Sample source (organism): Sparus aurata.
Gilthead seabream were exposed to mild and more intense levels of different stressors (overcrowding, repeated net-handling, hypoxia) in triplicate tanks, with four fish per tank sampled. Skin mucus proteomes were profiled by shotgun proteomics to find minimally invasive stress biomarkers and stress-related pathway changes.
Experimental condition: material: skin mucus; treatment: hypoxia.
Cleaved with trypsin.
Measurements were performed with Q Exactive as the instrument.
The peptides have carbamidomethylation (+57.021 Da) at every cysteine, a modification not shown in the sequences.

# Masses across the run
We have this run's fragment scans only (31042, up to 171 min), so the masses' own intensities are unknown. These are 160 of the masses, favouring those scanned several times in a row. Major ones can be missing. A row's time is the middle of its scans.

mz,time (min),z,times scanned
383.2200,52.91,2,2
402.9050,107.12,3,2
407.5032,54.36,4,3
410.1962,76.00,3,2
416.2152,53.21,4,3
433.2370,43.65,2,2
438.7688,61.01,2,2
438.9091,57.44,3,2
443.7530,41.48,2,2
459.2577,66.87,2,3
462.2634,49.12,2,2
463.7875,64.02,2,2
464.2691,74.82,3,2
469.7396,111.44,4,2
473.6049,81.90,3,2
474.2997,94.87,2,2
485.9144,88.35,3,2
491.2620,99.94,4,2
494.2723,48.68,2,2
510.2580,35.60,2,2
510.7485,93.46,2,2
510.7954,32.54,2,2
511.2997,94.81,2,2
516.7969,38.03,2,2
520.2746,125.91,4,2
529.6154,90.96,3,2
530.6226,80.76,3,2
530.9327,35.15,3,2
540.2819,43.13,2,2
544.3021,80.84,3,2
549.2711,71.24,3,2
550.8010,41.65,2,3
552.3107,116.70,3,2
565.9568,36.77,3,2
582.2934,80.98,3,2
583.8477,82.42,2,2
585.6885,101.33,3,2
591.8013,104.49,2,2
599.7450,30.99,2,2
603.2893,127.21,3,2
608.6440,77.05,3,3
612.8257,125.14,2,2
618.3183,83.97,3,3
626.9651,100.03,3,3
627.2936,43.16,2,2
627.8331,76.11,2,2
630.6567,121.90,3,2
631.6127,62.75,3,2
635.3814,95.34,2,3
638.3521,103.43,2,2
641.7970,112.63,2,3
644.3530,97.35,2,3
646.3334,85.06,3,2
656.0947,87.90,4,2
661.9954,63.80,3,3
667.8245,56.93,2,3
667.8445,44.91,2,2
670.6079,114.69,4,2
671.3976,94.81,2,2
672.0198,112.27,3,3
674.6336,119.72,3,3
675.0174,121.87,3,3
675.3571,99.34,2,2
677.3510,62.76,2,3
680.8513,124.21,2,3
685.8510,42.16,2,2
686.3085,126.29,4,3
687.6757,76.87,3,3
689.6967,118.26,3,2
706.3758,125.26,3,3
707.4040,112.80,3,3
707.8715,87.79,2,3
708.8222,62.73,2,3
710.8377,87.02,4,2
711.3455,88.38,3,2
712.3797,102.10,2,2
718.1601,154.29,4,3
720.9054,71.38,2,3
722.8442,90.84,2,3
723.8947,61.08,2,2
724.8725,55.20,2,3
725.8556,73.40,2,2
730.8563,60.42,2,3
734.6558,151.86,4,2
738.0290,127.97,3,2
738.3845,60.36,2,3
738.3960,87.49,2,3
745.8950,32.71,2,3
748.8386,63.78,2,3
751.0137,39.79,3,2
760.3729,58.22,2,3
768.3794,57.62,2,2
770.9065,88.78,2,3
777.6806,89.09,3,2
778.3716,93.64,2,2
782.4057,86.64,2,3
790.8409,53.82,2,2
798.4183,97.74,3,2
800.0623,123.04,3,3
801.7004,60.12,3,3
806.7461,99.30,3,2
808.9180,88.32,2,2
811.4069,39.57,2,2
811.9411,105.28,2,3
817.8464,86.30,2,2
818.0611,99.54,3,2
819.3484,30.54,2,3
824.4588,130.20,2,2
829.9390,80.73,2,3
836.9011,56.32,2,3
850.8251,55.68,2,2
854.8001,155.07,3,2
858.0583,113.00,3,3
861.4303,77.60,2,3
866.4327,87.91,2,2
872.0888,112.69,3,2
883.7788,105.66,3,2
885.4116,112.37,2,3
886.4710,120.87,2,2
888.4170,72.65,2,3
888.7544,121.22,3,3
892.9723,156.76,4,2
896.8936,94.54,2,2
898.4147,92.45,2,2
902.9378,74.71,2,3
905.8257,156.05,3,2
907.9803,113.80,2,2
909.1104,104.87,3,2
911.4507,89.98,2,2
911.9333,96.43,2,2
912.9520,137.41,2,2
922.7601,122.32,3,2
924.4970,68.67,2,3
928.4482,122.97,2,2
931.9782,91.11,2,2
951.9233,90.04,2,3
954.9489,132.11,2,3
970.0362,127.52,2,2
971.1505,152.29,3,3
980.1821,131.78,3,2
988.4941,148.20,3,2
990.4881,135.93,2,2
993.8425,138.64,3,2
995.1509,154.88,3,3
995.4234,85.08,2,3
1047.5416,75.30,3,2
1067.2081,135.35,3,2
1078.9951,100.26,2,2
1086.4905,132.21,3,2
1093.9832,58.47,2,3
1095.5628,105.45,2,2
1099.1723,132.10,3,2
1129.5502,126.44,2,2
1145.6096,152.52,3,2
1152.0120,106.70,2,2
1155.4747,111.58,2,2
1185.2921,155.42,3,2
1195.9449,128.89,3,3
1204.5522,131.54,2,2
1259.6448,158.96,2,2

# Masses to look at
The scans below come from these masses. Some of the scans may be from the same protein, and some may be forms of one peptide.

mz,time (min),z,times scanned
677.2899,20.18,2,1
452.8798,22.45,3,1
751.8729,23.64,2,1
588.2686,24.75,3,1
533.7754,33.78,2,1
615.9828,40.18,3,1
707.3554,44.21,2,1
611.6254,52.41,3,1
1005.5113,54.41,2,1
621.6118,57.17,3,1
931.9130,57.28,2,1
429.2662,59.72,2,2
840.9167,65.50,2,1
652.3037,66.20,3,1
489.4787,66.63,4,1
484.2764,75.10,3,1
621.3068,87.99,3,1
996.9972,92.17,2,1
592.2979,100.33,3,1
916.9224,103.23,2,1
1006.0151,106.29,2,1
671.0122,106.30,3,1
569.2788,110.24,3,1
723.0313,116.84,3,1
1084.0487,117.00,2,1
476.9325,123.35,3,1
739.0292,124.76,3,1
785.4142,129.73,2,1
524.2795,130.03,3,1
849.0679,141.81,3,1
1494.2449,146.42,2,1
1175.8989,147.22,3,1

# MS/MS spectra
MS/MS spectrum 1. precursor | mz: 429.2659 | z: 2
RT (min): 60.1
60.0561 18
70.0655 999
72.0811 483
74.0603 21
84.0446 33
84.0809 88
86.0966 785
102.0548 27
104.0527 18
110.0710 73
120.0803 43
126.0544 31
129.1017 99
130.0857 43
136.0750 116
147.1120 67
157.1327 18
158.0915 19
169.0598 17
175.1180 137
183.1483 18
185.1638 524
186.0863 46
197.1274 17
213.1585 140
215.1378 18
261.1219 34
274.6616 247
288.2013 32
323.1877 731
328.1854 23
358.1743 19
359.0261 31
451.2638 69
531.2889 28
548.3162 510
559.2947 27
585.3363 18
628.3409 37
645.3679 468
Peptide call: VLPPYIR (prob. 0.99)
Marked peaks:
ion	m/z
P immonium	70.07
L/I immonium	86.10
y5++	323.19
a2	185.16
y4	548.32
V immonium	72.08
y5	645.37
y4++	274.66
b2	213.16
y1	175.12
Y immonium	136.08
y3	451.26
y5-NH3	628.34
PY internal	261.12
y2	288.20
y4-NH3	531.29
y1-NH3	158.09
PPY internal	358.17

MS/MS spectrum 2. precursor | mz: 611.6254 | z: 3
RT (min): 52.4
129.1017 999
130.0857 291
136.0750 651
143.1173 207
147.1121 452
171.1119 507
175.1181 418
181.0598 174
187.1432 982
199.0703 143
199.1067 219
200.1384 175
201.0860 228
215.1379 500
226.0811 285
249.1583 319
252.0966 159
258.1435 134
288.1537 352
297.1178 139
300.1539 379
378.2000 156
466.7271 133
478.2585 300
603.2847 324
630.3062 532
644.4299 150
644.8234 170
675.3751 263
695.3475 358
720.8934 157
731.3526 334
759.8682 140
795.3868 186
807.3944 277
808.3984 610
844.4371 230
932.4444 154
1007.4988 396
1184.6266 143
Peptide call: ENAETFADHRECILK (prob. 0.99)
Marked peaks:
ion	m/z
y1-H2O	129.10
y3++	187.14
y1	147.11
y11++	695.35
y7++	478.26
y1-NH3	130.09
b2-H2O	226.08
y13++	795.39
y10++	644.82
y12++	759.87
b3-H2O	297.12
Likely also present: TLYLTPEQEK (2+, m/z 611.32): b2 215.14, b3 378.20, y5 630.31, y6 731.35, y7 844.44, y8 1007.50

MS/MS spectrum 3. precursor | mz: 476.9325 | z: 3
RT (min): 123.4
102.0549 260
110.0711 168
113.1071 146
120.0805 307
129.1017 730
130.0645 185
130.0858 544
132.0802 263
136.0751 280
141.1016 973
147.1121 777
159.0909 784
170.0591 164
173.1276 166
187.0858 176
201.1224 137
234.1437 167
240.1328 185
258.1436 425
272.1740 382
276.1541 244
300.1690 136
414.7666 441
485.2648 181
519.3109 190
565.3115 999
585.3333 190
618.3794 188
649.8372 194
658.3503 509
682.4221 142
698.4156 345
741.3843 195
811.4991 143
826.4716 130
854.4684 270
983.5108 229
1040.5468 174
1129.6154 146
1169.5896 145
Peptide call: IWGEDLRGLIEK (prob. 0.99)
Marked peaks:
ion	m/z
y10++	565.31
W immonium	159.09
y1	147.11
y1-H2O	129.10
y1-NH3	130.09
y11++	658.35
y7++	414.77
y2-H2O	258.14
a2	272.17
y6-NH3	698.42
E immonium	102.05
y2	276.15
y11-NH3++	649.84
b9	1040.55
y10	1129.62
y7-NH3	811.50
b2	300.17

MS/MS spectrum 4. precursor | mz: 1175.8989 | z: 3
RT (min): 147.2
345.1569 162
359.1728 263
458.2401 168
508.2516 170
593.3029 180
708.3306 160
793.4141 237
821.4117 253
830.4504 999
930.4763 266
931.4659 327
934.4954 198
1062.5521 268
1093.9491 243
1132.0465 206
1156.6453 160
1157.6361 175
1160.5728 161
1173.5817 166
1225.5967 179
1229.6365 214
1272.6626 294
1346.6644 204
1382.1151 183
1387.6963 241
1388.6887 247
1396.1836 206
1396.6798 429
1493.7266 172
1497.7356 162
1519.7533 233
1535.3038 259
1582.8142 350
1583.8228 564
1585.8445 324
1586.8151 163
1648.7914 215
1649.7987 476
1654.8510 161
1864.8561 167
Peptide call: TQSGDFVTLEEGKGDLEEYGVDLLHTVFQNGK (prob. 0.60)
Marked peaks:
ion	m/z
y25++ iso1	1396.68
y8	930.48
y7	793.41
y30++	1648.79
y25++	1396.18
y5	593.30
y10	1156.65

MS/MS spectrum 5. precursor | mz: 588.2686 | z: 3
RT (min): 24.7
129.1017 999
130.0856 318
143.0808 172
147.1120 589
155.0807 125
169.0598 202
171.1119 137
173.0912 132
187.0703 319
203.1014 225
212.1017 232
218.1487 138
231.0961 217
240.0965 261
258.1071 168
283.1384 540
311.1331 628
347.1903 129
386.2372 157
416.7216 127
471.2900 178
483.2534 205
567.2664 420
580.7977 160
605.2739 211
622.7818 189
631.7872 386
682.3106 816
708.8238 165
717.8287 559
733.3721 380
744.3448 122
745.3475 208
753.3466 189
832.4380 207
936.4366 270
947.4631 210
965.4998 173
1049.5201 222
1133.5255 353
Peptide call: EGAAATEGEDVKEEAEK (prob. 0.99)
Marked peaks:
ion	m/z
y1-H2O	129.10
y12++	682.31
b4-H2O	311.13
y1	147.11
y13++	717.83
y10++	567.27
y11++	631.79
y6	733.37
y10	1133.53
b2	187.07
y1-NH3	130.09
b3-H2O	240.10
TE-CO internal	203.10
TE internal	231.10
y5	605.27
y8	947.46
y7	832.44
b2-H2O	169.06
y14++	753.35
y11-H2O++	622.78
AA internal	143.08
b3	258.11
y13-H2O++	708.82
AT internal	173.09
y3	347.19
y7++	416.72
AT-H2O internal	155.08
y14-H2O++	744.34

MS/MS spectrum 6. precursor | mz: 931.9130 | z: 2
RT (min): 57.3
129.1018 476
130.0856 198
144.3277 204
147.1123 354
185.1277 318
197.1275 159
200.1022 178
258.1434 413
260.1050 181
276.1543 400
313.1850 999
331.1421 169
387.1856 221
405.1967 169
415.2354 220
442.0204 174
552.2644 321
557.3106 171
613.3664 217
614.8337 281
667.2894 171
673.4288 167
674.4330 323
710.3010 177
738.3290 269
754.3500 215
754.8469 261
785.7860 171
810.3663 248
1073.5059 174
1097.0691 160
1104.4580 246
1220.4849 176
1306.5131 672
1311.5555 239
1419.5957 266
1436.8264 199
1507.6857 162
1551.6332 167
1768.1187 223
Peptide call: LAQMISDHNDADFEEK (prob. 0.99)
Marked peaks:
ion	m/z
b3	313.19
y11	1306.51
y1-H2O	129.10
y2-H2O	258.14
y2	276.15
y1	147.11
y4	552.26
b2	185.13
y6	738.33
y12	1419.60
y9	1104.46
b12	1311.56
y3-H2O	387.19
y1-NH3	130.09
QM internal	260.11
AQ internal	200.10
y12++	710.30
b5	557.31
y5	667.29
AQM internal	331.14
y3	405.20

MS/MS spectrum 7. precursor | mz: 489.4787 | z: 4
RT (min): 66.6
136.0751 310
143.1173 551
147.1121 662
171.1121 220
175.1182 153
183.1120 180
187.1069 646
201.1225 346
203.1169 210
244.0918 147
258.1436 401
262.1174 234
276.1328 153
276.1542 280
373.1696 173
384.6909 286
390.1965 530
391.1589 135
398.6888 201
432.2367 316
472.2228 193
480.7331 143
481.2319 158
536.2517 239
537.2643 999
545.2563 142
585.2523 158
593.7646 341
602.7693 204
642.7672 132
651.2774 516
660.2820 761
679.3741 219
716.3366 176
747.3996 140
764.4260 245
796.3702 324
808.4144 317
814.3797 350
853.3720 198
Peptide call: EVYREHFQDDVFNEK (prob. 0.99)
Marked peaks:
ion	m/z
y4	537.26
b10++	660.28
y1	147.11
y3	390.20
b10-H2O++	651.28
y2-H2O	258.14
b6	814.38
a2	201.12
b9-H2O++	593.76
b6-H2O	796.37
Y immonium	136.08
y2	276.15
b8-H2O++	536.25
FN internal	262.12
b9++	602.77
b6-H2O++	398.69
b7-H2O++	472.22
y3-NH3	373.17
b7++	481.23
FQ internal	276.13
QD internal	244.09
b8++	545.26
FQD internal	391.16

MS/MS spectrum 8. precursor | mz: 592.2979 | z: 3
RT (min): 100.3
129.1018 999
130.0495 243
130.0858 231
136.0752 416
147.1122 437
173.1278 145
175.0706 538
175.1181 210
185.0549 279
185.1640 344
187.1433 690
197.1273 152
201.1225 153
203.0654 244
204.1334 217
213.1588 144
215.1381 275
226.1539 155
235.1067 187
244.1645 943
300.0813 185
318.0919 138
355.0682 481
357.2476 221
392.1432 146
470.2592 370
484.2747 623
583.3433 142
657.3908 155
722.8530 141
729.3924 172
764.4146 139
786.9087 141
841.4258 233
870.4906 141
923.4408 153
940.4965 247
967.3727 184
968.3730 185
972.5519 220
Peptide call: DSDFELKVEELPEPK (prob. 0.99)
Marked peaks:
ion	m/z
y1-H2O	129.10
y2	244.16
a2	175.07
y1	147.11
y4	470.26
b2-H2O	185.05
y8	940.50
b2	203.07
y7	841.43
y1-NH3	130.09
b3-H2O	300.08
y12++	729.39
y2-H2O	226.15
DFE internal	392.14
y5	583.34
y13++	786.91
b3	318.09

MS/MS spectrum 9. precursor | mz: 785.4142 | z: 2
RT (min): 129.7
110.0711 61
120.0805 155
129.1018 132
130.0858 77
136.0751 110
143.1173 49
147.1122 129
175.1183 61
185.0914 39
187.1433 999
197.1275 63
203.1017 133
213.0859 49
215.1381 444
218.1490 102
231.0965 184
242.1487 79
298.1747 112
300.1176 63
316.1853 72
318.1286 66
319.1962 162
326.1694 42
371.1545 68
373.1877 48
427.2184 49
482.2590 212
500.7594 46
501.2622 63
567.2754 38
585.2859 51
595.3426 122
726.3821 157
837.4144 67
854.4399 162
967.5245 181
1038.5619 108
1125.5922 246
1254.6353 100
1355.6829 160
Peptide call: TLTESALQMLYTAK (prob. 0.99)
Marked peaks:
ion	m/z
a2	187.14
b2	215.14
y10	1125.59
y4	482.26
TE internal	231.10
y8	967.52
y7	854.44
y3	319.20
y12	1355.68
y6	726.38
TE-CO internal	203.10
y1-H2O	129.10
y1	147.11
y5	595.34
b3-H2O	298.17
Y immonium	136.08
y9	1038.56
y2	218.15
y11	1254.64
LQ internal	242.15
y1-NH3	130.09
b3	316.19
y7-NH3	837.41
TES internal	318.13
b2-H2O	197.13
TES-H2O internal	300.12
b6-H2O	585.29
b4-H2O	427.22
TE-H2O internal	213.09
LQM internal	373.19

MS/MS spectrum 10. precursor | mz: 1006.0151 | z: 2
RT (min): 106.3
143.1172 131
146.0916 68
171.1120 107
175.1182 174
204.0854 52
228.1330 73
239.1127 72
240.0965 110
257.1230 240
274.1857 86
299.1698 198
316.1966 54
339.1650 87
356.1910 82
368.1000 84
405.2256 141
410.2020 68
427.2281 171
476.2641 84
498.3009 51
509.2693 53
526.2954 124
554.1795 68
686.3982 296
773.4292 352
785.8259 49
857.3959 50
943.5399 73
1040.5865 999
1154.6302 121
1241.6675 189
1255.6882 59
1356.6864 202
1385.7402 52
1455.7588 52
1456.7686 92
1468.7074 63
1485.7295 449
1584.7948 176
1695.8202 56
Peptide call: AVQQVEDSNPGLSPLAMVR (prob. 0.99)
Marked peaks:
ion	m/z
y10	1040.59
y14	1485.73
y7	773.43
y6	686.40
QQ internal	257.12
y13	1356.69
b3	299.17
y12	1241.67
y15	1584.79
y1	175.12
b4	427.23
y3	405.23
a2	143.12
b5	526.30
y11	1154.63
b2	171.11
y2	274.19
y4	476.26
VQQ internal	356.19
y9	943.54
VQ internal	228.13
b4-NH3	410.20
y14-NH3	1468.71
y16-NH3	1695.82
b5-NH3	509.27
a5	498.30
b8	857.40

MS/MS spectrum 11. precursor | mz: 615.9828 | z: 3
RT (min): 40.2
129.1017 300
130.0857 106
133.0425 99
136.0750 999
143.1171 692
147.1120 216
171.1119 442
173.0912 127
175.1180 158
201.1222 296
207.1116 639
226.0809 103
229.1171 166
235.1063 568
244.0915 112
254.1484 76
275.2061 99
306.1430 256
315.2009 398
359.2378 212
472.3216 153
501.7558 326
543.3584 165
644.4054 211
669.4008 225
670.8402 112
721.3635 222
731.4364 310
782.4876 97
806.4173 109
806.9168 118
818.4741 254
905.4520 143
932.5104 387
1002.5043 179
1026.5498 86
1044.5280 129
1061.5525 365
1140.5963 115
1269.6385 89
Peptide call: YAAVTAENDEIGSHIKK (prob. 0.99)
Marked peaks:
ion	m/z
Y immonium	136.08
a2	207.11
b2	235.11
y1-H2O	129.10
b3	306.14
y6	669.40
y13++	721.36
y1	147.11
y15++ iso1	806.92
y10	1140.60
y12++	670.84
y15++	806.42
y1-NH3	130.09
y2	275.21
y7	782.49
y11	1269.64
y9	1026.55

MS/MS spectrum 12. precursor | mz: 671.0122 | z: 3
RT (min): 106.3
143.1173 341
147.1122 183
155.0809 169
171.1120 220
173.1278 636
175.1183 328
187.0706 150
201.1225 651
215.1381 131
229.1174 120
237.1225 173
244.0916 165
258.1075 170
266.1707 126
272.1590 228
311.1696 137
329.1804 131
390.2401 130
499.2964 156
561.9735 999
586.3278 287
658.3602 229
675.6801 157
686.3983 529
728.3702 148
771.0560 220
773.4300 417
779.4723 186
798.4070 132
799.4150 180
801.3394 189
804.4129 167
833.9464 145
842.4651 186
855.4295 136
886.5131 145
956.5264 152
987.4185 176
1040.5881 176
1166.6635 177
Same neutral mass as scan 10, in a different charge state and at about the same time. Shared peaks include that scan's b2, y1, y6, y7 and y10.
Peptide call: AVQQVEDSNPGLSPLAMVR (prob. 0.90)
Marked peaks:
ion	m/z
y6	686.40
y7	773.43
a2	143.12
y1	175.12
b2	171.11
y10	1040.59
y8	886.51

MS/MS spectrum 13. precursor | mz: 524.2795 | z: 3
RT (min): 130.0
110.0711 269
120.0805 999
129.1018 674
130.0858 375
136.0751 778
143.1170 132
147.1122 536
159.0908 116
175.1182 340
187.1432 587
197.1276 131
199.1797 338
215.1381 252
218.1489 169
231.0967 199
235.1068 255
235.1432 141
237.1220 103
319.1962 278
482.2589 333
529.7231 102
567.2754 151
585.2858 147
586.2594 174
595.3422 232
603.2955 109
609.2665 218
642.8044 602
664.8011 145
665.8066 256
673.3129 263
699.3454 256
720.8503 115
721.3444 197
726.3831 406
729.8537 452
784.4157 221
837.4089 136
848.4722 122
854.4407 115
Peptide call: TLTESALQMLYTAK picked at isotope +1 (prob. 0.99)
Marked peaks:
ion	m/z
Y immonium	136.08
y1-H2O	129.10
a2	187.14
y1	147.11
y6	726.38
y1-NH3	130.09
y4	482.26
y3	319.20
b2	215.14
y5	595.34
TE internal	231.10
y2	218.15
b6-H2O	585.29
y7-NH3	837.41
b2-H2O	197.13
y7	854.44
b6	603.30

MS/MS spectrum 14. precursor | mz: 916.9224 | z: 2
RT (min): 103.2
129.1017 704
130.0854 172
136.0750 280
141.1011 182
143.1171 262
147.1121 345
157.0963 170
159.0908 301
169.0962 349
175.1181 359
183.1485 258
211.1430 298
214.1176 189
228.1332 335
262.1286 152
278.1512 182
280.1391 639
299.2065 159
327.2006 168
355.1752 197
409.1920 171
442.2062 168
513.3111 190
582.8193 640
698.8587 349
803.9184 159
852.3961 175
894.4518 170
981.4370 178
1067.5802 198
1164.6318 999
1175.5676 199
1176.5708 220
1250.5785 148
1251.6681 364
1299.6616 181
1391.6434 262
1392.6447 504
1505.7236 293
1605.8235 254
Peptide call: AAHMQEALEESVQMMK (prob. 0.90)
Marked peaks:
ion	m/z
y1-H2O	129.10
b3	280.14
y1	147.11
y2	278.15
b9	981.44
b8	852.40
y1-NH3	130.09
y3	409.19
b3-H2O	262.13
Likely also present: VQPAWSPPAGTEVPQLR (2+, m/z 916.99): y1 175.12, b2 228.13, y4 513.31, y10 1067.58, y11 1164.63, y12 1251.67, y15 1605.82

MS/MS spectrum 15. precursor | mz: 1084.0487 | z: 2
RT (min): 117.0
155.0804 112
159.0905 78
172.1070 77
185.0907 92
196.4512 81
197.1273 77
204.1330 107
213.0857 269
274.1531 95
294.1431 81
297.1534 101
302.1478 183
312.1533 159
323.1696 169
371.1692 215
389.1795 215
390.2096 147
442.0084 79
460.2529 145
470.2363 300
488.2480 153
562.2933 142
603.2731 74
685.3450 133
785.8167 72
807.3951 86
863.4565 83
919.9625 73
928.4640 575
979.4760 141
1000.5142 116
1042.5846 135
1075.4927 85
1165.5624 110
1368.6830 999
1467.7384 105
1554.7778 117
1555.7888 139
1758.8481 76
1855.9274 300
Peptide call: DPVPGFSVPAAEHSTITAWGK (prob. 0.99)
Marked peaks:
ion	m/z
y13	1368.68
y18++	928.46
y18	1855.93
b2	213.09
PGFS internal	389.18
PGF internal	302.15
b3	312.15
PGFSV internal	488.25
y3	390.21
y5	562.29
y15 iso1	1555.79
y15	1554.78
y9	1000.51
PG internal	155.08
y2	204.13
y14	1467.74
a2	185.09
y8	863.46
b3-H2O	294.14
W immonium	159.09
PV internal	197.13

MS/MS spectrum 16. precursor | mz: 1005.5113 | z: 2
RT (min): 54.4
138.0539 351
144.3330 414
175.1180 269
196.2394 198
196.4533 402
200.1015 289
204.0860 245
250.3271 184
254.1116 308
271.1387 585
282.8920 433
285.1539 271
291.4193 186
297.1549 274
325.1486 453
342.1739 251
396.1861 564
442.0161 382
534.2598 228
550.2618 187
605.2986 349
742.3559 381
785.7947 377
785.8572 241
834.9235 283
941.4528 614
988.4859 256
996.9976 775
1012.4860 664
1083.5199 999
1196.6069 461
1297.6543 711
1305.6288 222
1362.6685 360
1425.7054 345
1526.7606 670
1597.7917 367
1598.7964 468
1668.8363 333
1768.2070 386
Peptide call: QAAAAATQTIAAAQHAASSNR (prob. 0.99)
Marked peaks:
ion	m/z
y11	1083.52
prec-NH3++	997.00
y13	1297.65
y15	1526.76
y10	1012.49
y9	941.45
b3	271.14
b5-NH3	396.19
y16 iso1	1598.80
y12	1196.61
b4-NH3	325.15
y7	742.36
y16	1597.79
y6	605.30
y14	1425.71
y17	1668.84
b3-NH3	254.11
b2	200.10
y17++	834.92
AAAA internal	285.15
y1	175.12
b4	342.17
y5	534.26

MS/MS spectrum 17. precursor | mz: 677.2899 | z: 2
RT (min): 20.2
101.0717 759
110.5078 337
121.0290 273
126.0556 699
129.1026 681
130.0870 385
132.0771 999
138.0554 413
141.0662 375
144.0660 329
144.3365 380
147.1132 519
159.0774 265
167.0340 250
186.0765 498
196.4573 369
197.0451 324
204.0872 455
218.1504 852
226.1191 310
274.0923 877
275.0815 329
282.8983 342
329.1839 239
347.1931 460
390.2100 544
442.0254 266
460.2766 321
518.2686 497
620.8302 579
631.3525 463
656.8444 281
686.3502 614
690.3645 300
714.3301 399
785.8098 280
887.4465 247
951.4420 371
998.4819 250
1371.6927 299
Peptide call: NCQNM(ox)TEIEAK (prob. 0.99)
Marked peaks:
ion	m/z
y2	218.15
Q immonium	101.07
y1-H2O	129.10
y1	147.11
y3	347.19
y1-NH3	130.09
y8	951.44
b2	275.08
y4	460.28
y6	690.36
y8-CH4SO	887.45
y3-H2O	329.18

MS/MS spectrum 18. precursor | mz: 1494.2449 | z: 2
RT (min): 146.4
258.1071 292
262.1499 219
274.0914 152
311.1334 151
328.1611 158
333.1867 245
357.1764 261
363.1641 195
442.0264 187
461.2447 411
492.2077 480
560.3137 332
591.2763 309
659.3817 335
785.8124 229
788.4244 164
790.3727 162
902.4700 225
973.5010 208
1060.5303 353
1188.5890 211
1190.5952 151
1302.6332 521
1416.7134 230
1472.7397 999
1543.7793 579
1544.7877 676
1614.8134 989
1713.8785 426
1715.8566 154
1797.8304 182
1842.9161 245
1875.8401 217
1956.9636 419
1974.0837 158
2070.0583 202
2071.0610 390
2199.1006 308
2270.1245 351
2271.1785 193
Peptide call: SFQEVQAQLNEVAAGLNQSANEVVQASR (prob. 0.99)
Marked peaks:
ion	m/z
y14	1472.74
y16	1614.81
y15 iso1	1544.79
y15	1543.78
y12	1302.63
b4	492.21
y17	1713.88
y19	1956.96
y4	461.24
y20 iso1	2071.06
y10	1060.53
y6	659.38
y5	560.31
b5	591.28
QE internal	258.11
QEV internal	357.18
y18	1842.92
y3	333.19
y8	902.47
y2	262.15
y11	1188.59
y9	973.50
y20	2070.06
b3	363.16
y7	788.42
b7	790.37
QAQ internal	328.16
y23-NH3++	1190.60

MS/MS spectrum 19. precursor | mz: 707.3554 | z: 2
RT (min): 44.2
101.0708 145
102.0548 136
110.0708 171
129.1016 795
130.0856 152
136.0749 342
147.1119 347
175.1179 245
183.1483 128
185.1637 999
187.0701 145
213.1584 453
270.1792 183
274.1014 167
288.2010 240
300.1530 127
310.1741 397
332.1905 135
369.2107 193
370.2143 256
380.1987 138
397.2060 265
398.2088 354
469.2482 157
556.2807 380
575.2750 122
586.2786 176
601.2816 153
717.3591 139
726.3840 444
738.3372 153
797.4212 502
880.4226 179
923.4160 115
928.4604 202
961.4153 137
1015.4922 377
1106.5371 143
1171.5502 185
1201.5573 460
Peptide call: VLGESMAGISHNAK (prob. 0.90)
Marked peaks:
ion	m/z
a2	185.16
y1-H2O	129.10
y8	797.42
y12	1201.56
b2	213.16
y7	726.38
y5	556.28
y10	1015.49
y1	147.11
y9	928.46
b3	270.18
H immonium	110.07
GES internal	274.10
y4	469.25
y12++	601.28
y1-NH3	130.09
GE internal	187.07
E immonium	102.05
y3	332.19
LGE internal	300.15

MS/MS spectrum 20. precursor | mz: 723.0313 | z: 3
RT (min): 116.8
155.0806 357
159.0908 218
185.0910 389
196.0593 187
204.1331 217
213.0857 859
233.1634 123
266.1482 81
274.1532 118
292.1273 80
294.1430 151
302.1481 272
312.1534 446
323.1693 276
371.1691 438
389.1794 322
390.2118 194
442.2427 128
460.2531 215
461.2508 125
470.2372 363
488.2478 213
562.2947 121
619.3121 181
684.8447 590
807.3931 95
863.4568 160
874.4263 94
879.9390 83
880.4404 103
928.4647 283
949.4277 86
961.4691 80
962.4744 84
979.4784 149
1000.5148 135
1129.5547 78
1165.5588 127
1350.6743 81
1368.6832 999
Same neutral mass as scan 15, at another charge and at about the same time. Recurring here: scan 15's b3, y2, y3, y5, y8, y9, y13 and y18++.
Peptide call: DPVPGFSVPAAEHSTITAWGK (prob. 0.99)
Marked peaks:
ion	m/z
y13	1368.68
b2	213.09
y13++	684.84
b3	312.15
a2	185.09
PG internal	155.08
PGFS internal	389.18
y18++	928.46
PGF internal	302.15
W immonium	159.09
y2	204.13
PGFSV internal	488.25
y3	390.21
y18+++	619.31
y8	863.46
b3-H2O	294.14
y9	1000.51
y4	461.25
y5	562.29
y17++ iso1	880.44
y17++	879.94
y13-H2O	1350.67
GFS internal	292.13
y10	1129.55

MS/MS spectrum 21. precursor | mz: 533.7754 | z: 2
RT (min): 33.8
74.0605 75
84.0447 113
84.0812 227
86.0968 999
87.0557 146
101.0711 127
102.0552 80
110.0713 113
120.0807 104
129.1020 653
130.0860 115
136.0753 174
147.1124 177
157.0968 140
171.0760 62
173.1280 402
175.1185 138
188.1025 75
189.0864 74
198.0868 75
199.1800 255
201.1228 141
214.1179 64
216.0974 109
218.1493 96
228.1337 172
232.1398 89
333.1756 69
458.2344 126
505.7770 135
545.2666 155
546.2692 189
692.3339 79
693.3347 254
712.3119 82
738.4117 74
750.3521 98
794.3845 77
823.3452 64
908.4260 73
Peptide call: LLQSYEDAK (prob. 0.99)
Marked peaks:
ion	m/z
L/I immonium	86.10
y1-H2O	129.10
a2	199.18
K-NH3 immonium	84.08
y1	147.11
Y immonium	136.08
y2-NH3	201.12
Q immonium	101.07
y1-NH3	130.09
E-H2O immonium	84.04
y2	218.15
y6	712.31
E immonium	102.06
y3	333.18
y7-NH3	823.35

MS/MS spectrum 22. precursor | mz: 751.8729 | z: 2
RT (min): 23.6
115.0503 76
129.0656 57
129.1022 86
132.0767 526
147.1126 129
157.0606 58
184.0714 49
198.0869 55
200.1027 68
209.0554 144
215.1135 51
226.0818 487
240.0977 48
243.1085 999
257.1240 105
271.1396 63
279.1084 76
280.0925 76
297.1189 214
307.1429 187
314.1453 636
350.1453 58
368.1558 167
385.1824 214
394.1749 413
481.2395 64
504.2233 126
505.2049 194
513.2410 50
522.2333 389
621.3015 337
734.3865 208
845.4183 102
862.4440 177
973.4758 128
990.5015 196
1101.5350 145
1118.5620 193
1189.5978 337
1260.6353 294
Peptide call: NQAAQQQLVQSCK (prob. 0.99)
Marked peaks:
ion	m/z
b2	243.11
b3	314.15
b2-NH3	226.08
y3	394.17
y4	522.23
y5	621.30
y10	1189.60
y11	1260.64
b3-NH3	297.12
b4	385.18
y6	734.39
y8	990.50
y4-NH3	505.20
y9	1118.56
y2	307.14
y7	862.44
b4-NH3	368.16
y9-NH3	1101.54
y1	147.11
y8-NH3	973.48
y4-H2O	504.22
QQ internal	257.12
y7-NH3	845.42
y1-H2O	129.10
QA internal	200.10
QAA internal	271.14
a2	215.11
b5	513.24

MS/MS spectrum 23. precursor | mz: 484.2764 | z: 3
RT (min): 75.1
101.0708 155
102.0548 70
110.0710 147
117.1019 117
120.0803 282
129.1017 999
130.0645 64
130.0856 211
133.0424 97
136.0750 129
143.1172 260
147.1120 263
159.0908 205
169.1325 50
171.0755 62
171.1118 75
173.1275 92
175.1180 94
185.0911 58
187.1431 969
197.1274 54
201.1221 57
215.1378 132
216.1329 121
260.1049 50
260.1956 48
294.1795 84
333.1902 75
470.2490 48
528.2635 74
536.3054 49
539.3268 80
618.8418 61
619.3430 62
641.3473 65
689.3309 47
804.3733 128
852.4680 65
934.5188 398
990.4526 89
Peptide call: TLSSKPTSLELFK (prob. 0.90)
Marked peaks:
ion	m/z
y1-H2O	129.10
a2	187.14
y8	934.52
F immonium	120.08
y1	147.11
y1-NH3	130.09
b2	215.14
SK internal	216.13
LS-CO internal	173.13
y2	294.18
PTSLE internal	528.26
E immonium	102.05
PTSLEL internal	641.35
y11++ iso1	619.34
y11++	618.84
LS internal	201.12
b2-H2O	197.13
y4	536.31

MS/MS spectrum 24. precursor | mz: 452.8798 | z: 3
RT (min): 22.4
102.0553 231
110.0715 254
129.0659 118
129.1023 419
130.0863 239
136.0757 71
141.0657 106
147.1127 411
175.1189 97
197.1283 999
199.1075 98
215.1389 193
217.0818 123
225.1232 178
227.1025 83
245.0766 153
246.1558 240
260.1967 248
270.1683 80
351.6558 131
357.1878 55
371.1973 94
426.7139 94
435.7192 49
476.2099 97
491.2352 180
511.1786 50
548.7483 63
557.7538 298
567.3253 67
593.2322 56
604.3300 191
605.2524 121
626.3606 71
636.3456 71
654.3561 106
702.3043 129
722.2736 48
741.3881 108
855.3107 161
Peptide call: ELDEEHSQEIK (prob. 0.99)
Marked peaks:
ion	m/z
y1-H2O	129.10
y1	147.11
y9++	557.75
H immonium	110.07
y2	260.20
y1-NH3	130.09
a1	102.06
a2	215.14
y5	604.33
y8-H2O++	491.24
b2-H2O	225.12
DE internal	245.08
DE-CO internal	217.08
y6	741.39
y7-H2O++	426.71
y6++	371.20
y9-H2O++	548.75
DEEH internal	511.18
y7++	435.72

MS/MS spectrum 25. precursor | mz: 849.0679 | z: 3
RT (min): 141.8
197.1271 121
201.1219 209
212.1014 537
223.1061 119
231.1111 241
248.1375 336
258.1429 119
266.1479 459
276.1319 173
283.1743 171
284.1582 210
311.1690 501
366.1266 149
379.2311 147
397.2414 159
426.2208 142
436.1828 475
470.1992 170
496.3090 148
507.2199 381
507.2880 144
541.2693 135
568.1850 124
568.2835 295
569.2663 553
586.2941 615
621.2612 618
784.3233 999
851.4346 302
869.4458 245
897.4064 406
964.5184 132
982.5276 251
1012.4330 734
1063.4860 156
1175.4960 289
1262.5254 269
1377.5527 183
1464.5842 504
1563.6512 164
Peptide call: QFPNVPVSIVSDSYDIYNACEK (prob. 0.99)
Marked peaks:
ion	m/z
y6	784.32
y8	1012.43
y5	621.26
b5	586.29
b5-NH3	569.27
PN internal	212.10
y12	1464.58
PNV internal	311.17
y3	436.18
PVS-H2O internal	266.15
y7	897.41
y4	507.22
a2	248.14
b8-H2O	851.43
b5-H2O	568.28
y9	1175.50
y10	1262.53
b9	982.53
b8	869.45
PVS internal	284.16
SI internal	201.12
y11	1377.55
b2	276.13
b4-NH3	470.20
y13	1563.65
PVSI internal	397.24
DSY internal	366.13
PVSIV internal	496.31
PNVPV internal	507.29
b9-H2O	964.52
VP internal	197.13
y2-H2O	258.14

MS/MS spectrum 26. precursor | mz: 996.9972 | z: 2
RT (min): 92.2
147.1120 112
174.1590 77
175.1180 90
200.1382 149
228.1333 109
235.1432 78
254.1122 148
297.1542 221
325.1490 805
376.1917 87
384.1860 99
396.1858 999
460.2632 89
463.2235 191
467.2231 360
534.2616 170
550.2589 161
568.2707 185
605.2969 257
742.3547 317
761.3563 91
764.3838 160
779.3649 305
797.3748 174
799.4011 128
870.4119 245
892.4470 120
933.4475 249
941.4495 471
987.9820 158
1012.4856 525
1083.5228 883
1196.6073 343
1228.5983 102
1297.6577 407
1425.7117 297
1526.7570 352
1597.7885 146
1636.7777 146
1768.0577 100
Relative to scan 16, this peptide measures about 17.03 Da lighter. The peaks in common include that scan's y9, y10, y11, y12, y13, y14, y15 and y16. Shifted by that mass: scan 16's b3 to 254.11, b4 to 325.15.
Peptide call: (pyro)-QAAAAATQTIAAAQHAASSNR (prob. 0.99)
Marked peaks:
ion	m/z
b5	396.19
y11	1083.52
b4	325.15
y10	1012.49
y9	941.45
y13	1297.66
b6	467.22
y15	1526.76
y12	1196.61
y7	742.35
b9-H2O	779.36
y14	1425.71
y6	605.30
y8	870.41
a4	297.15
y4	463.22
b7	568.27
b9	797.37
y5	534.26
b7-H2O	550.26
prec-H2O++	987.98
b3	254.11
y16	1597.79
y16++	799.40
b10-H2O	892.45
y1	175.12
y3	376.19

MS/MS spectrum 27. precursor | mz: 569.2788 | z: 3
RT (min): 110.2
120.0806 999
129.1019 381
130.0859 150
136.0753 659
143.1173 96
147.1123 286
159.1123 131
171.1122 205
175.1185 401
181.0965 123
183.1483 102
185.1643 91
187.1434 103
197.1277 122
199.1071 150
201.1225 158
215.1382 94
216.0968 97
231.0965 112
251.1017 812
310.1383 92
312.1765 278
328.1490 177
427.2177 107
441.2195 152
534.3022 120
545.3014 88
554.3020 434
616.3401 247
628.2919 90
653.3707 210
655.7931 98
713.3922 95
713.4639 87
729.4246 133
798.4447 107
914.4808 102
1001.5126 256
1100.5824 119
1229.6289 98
Peptide call: DYPTEVSNFVLEHR (prob. 0.99)
Marked peaks:
ion	m/z
F immonium	120.08
a2	251.10
Y immonium	136.08
y4	554.30
y1	175.12
y2	312.18
y8	1001.51
y5	653.37
PT-CO internal	171.11
PTE internal	328.15
y3	441.22
PT internal	199.11
PT-H2O internal	181.10
y9	1100.58
TE internal	231.10
PTEV internal	427.22
y7	914.48
y10	1229.63
PTE-H2O internal	310.14
PTEVSN internal	628.29

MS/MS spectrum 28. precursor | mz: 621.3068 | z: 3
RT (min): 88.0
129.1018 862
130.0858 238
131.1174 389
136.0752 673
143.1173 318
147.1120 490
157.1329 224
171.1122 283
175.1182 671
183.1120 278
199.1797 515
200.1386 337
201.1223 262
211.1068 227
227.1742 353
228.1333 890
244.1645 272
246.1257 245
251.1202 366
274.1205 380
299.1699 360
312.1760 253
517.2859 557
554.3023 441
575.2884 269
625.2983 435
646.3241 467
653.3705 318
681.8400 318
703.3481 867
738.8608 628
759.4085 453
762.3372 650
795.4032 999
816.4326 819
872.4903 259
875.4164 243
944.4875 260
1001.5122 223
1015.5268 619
Compared with scan 27, the neutral mass is about 156.08 Da heavier. Recurring here: that scan's y1, y2, y4, y5 and y8.
Peptide call: RDYPTEVSNFVLEHR (prob. 0.90)
Marked peaks:
ion	m/z
Y immonium	136.08
y1	175.12
b6	762.34
y4	554.30
y5	653.37
y2	312.18
y8	1001.51

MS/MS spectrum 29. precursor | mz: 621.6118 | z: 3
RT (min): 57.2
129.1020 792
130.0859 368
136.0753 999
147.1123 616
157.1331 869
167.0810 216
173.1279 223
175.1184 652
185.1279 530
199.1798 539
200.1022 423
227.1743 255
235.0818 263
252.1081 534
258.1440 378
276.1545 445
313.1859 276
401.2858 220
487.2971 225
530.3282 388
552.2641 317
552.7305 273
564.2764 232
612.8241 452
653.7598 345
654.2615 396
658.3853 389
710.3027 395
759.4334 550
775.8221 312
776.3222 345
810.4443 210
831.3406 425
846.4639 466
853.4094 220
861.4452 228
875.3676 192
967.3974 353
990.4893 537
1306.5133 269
Same neutral mass as scan 6, at another charge and at about the same time. The peaks in common include scan 6's b2, b3, y1, y2, y4, y11 and y12++.
Peptide call: LAQMISDHNDADFEEK (prob. 0.99)
Marked peaks:
ion	m/z
a2	157.13
y1-H2O	129.10
y1	147.11
b2	185.13
y2	276.15
y14-NH3++	831.34
y11++ iso1	654.26
y12++	710.30
y2-H2O	258.14
y1-NH3	130.09
y8	967.40
y11++	653.76
y13++ iso1	776.32
y4	552.26
y13++	775.82
b3	313.19
y9++	552.73
y11	1306.51
y15++	875.37

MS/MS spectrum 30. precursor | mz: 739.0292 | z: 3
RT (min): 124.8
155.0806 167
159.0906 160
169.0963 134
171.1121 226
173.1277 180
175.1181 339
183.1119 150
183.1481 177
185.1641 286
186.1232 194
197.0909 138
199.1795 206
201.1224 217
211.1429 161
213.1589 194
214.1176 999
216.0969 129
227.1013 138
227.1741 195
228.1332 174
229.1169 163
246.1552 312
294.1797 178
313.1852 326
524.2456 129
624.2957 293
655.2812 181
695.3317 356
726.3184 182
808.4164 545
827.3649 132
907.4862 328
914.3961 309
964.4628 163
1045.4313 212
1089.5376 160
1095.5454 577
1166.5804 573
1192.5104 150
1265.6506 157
Peptide call: LVNTINPGGRFMSTAMYDAR picked at isotope +1 (prob. 0.45) / LVN(deam)TINPGGRFMSTAMYDAR (prob. 0.30) / LVNTIN(deam)PGGRFMSTAMYDAR (prob. 0.20)
Deamidation and a 13C precursor both add about 1 Da.
Marked peaks (top candidate):
ion	m/z
y1	175.12
y2	246.16
y8	914.40
a2	185.16
y9	1045.43
b2	213.16
y6	726.32
y5	655.28
y10	1192.51
y7	827.36
y4	524.25

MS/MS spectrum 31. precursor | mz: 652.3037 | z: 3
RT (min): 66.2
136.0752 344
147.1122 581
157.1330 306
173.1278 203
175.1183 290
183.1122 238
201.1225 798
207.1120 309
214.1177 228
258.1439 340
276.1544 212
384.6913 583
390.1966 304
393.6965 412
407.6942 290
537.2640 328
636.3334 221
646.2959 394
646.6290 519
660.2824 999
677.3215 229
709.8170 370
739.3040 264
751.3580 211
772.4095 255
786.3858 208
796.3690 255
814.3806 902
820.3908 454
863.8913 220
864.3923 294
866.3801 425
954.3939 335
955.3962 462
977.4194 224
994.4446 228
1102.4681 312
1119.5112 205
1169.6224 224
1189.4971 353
Same neutral mass as scan 7, at another charge and at about the same time. Recurring here: that scan's b6, b10++, y1, y2, y3 and y4.
Peptide call: EVYREHFQDDVFNEK (prob. 0.99)
Marked peaks:
ion	m/z
b10++	660.28
b6	814.38
a2	201.12
y1	147.11
prec-NH3+++	646.63
y7	866.38
prec-H2O+++	646.30
b11++	709.82
Y immonium	136.08
y2-H2O	258.14
y4	537.26
y3	390.20
y13++ iso1	864.39
b6++	407.69
b6-H2O	796.37
b5	677.32
y8	994.44
y8-NH3	977.42
y5	636.33
y13++	863.89
y2	276.15
y6	751.36
a6	786.39

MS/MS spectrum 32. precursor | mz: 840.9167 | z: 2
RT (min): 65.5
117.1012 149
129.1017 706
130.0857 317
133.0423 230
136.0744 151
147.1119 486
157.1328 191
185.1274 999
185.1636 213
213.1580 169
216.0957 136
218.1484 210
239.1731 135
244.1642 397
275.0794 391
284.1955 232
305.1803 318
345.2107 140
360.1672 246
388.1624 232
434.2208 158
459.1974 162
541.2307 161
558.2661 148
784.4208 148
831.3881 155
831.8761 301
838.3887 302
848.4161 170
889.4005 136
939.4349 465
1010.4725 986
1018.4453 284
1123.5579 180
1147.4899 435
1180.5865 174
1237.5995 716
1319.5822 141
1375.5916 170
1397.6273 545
Peptide call: IAVCGGIATYNDTTPK (prob. 0.99)
Marked peaks:
ion	m/z
b2	185.13
y9	1010.47
y12	1237.60
y1-H2O	129.10
y13	1397.63
y1	147.11
y8	939.43
y2	244.16
CGG internal	275.08
y1-NH3	130.09
y7	838.39
b3	284.20
AVCG internal	388.16
C(cam) immonium	133.04
a2	157.13
y10	1123.56
y11	1180.59
Y immonium	136.07
b6	558.27
b13-NH3	1319.58
y3	345.21

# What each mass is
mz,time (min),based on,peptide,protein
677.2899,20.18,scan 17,NCQNM(ox)TEIEAK,TLN1
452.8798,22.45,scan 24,ELDEEHSQEIK,SLK
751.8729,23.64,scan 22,NQAAQQQLVQSCK,TLN1
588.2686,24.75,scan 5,EGAAATEGEDVKEEAEK,SRRT
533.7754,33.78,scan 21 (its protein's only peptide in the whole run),LLQSYEDAK,aifm4 (rests on one peptide)
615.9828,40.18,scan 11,YAAVTAENDEIGSHIKK,TLN1
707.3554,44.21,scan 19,VLGESMAGISHNAK,TLN1
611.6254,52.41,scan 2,ENAETFADHRECILK,TLN1
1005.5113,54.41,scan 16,QAAAAATQTIAAAQHAASSNR,TLN1
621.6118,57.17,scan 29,LAQMISDHNDADFEEK,UBAP2L
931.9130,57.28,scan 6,LAQMISDHNDADFEEK,UBAP2L
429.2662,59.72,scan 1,VLPPYIR,NAMPT
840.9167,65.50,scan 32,IAVCGGIATYNDTTPK,PTGR1
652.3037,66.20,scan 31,EVYREHFQDDVFNEK,NAMPT
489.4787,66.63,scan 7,EVYREHFQDDVFNEK,NAMPT
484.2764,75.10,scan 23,TLSSKPTSLELFK,ELMO3
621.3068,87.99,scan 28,RDYPTEVSNFVLEHR,US22 family protein (A0A671UJX4)
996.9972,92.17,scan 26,(pyro)-QAAAAATQTIAAAQHAASSNR,TLN1
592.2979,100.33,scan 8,DSDFELKVEELPEPK,PTGR1
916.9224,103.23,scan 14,AAHMQEALEESVQMMK,TLN1
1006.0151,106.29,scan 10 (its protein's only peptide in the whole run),AVQQVEDSNPGLSPLAMVR,Peptidoglycan recognition protein 2 (A0A671VPE1) (rests on one peptide)
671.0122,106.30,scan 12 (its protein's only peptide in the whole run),AVQQVEDSNPGLSPLAMVR,Peptidoglycan recognition protein 2 (A0A671VPE1) (rests on one peptide)
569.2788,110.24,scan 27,DYPTEVSNFVLEHR,US22 family protein (A0A671UJX4)
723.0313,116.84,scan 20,DPVPGFSVPAAEHSTITAWGK,NAMPT
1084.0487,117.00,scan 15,DPVPGFSVPAAEHSTITAWGK,NAMPT
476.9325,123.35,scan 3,IWGEDLRGLIEK,NAMPT
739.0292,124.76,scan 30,LVNTINPGGRFMSTAMYDAR picked at isotope +1 (uncertain),UPF1
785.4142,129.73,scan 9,TLTESALQMLYTAK,TLN1
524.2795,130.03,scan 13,TLTESALQMLYTAK picked at isotope +1,TLN1
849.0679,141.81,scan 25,QFPNVPVSIVSDSYDIYNACEK,NAMPT
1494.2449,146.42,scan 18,SFQEVQAQLNEVAAGLNQSANEVVQASR,TLN1
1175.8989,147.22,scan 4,TQSGDFVTLEEGKGDLEEYGVDLLHTVFQNGK (uncertain),"NAMPT, if the peptide is right"

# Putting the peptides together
- Scans 1, 3, 7, 15, 20, 25 and 31: 5 peptides of Nicotinamide phosphoribosyltransferase (NAMPT, A0A671Z1X5). These scans cover residues 84-98, 234-254, 267-300 and 342-348 of its 486 residues. Scan 4 may belong here too.
- Scans 2, 9, 11, 13, 14, 16, 17, 18, 19, 22 and 26: 9 peptides of Talin 1 (TLN1, A0A671YKN7). These scans cover residues 285-295, 923-956, 1233-1260, 1401-1414, 1739-1752, 1760-1775, 1873-1889 and 1978-1992 of its 2514 residues.
- Scans 8 and 32: 2 peptides of Prostaglandin reductase 1 (PTGR1, A0A671UGX6). These scans cover residues 34-48 and 252-267 of its 344 residues.
- Scans 27 and 28: 2 peptides of US22 family protein (LOC115579149, A0A671UJX4). These scans cover residues 4-18 of its 166 residues.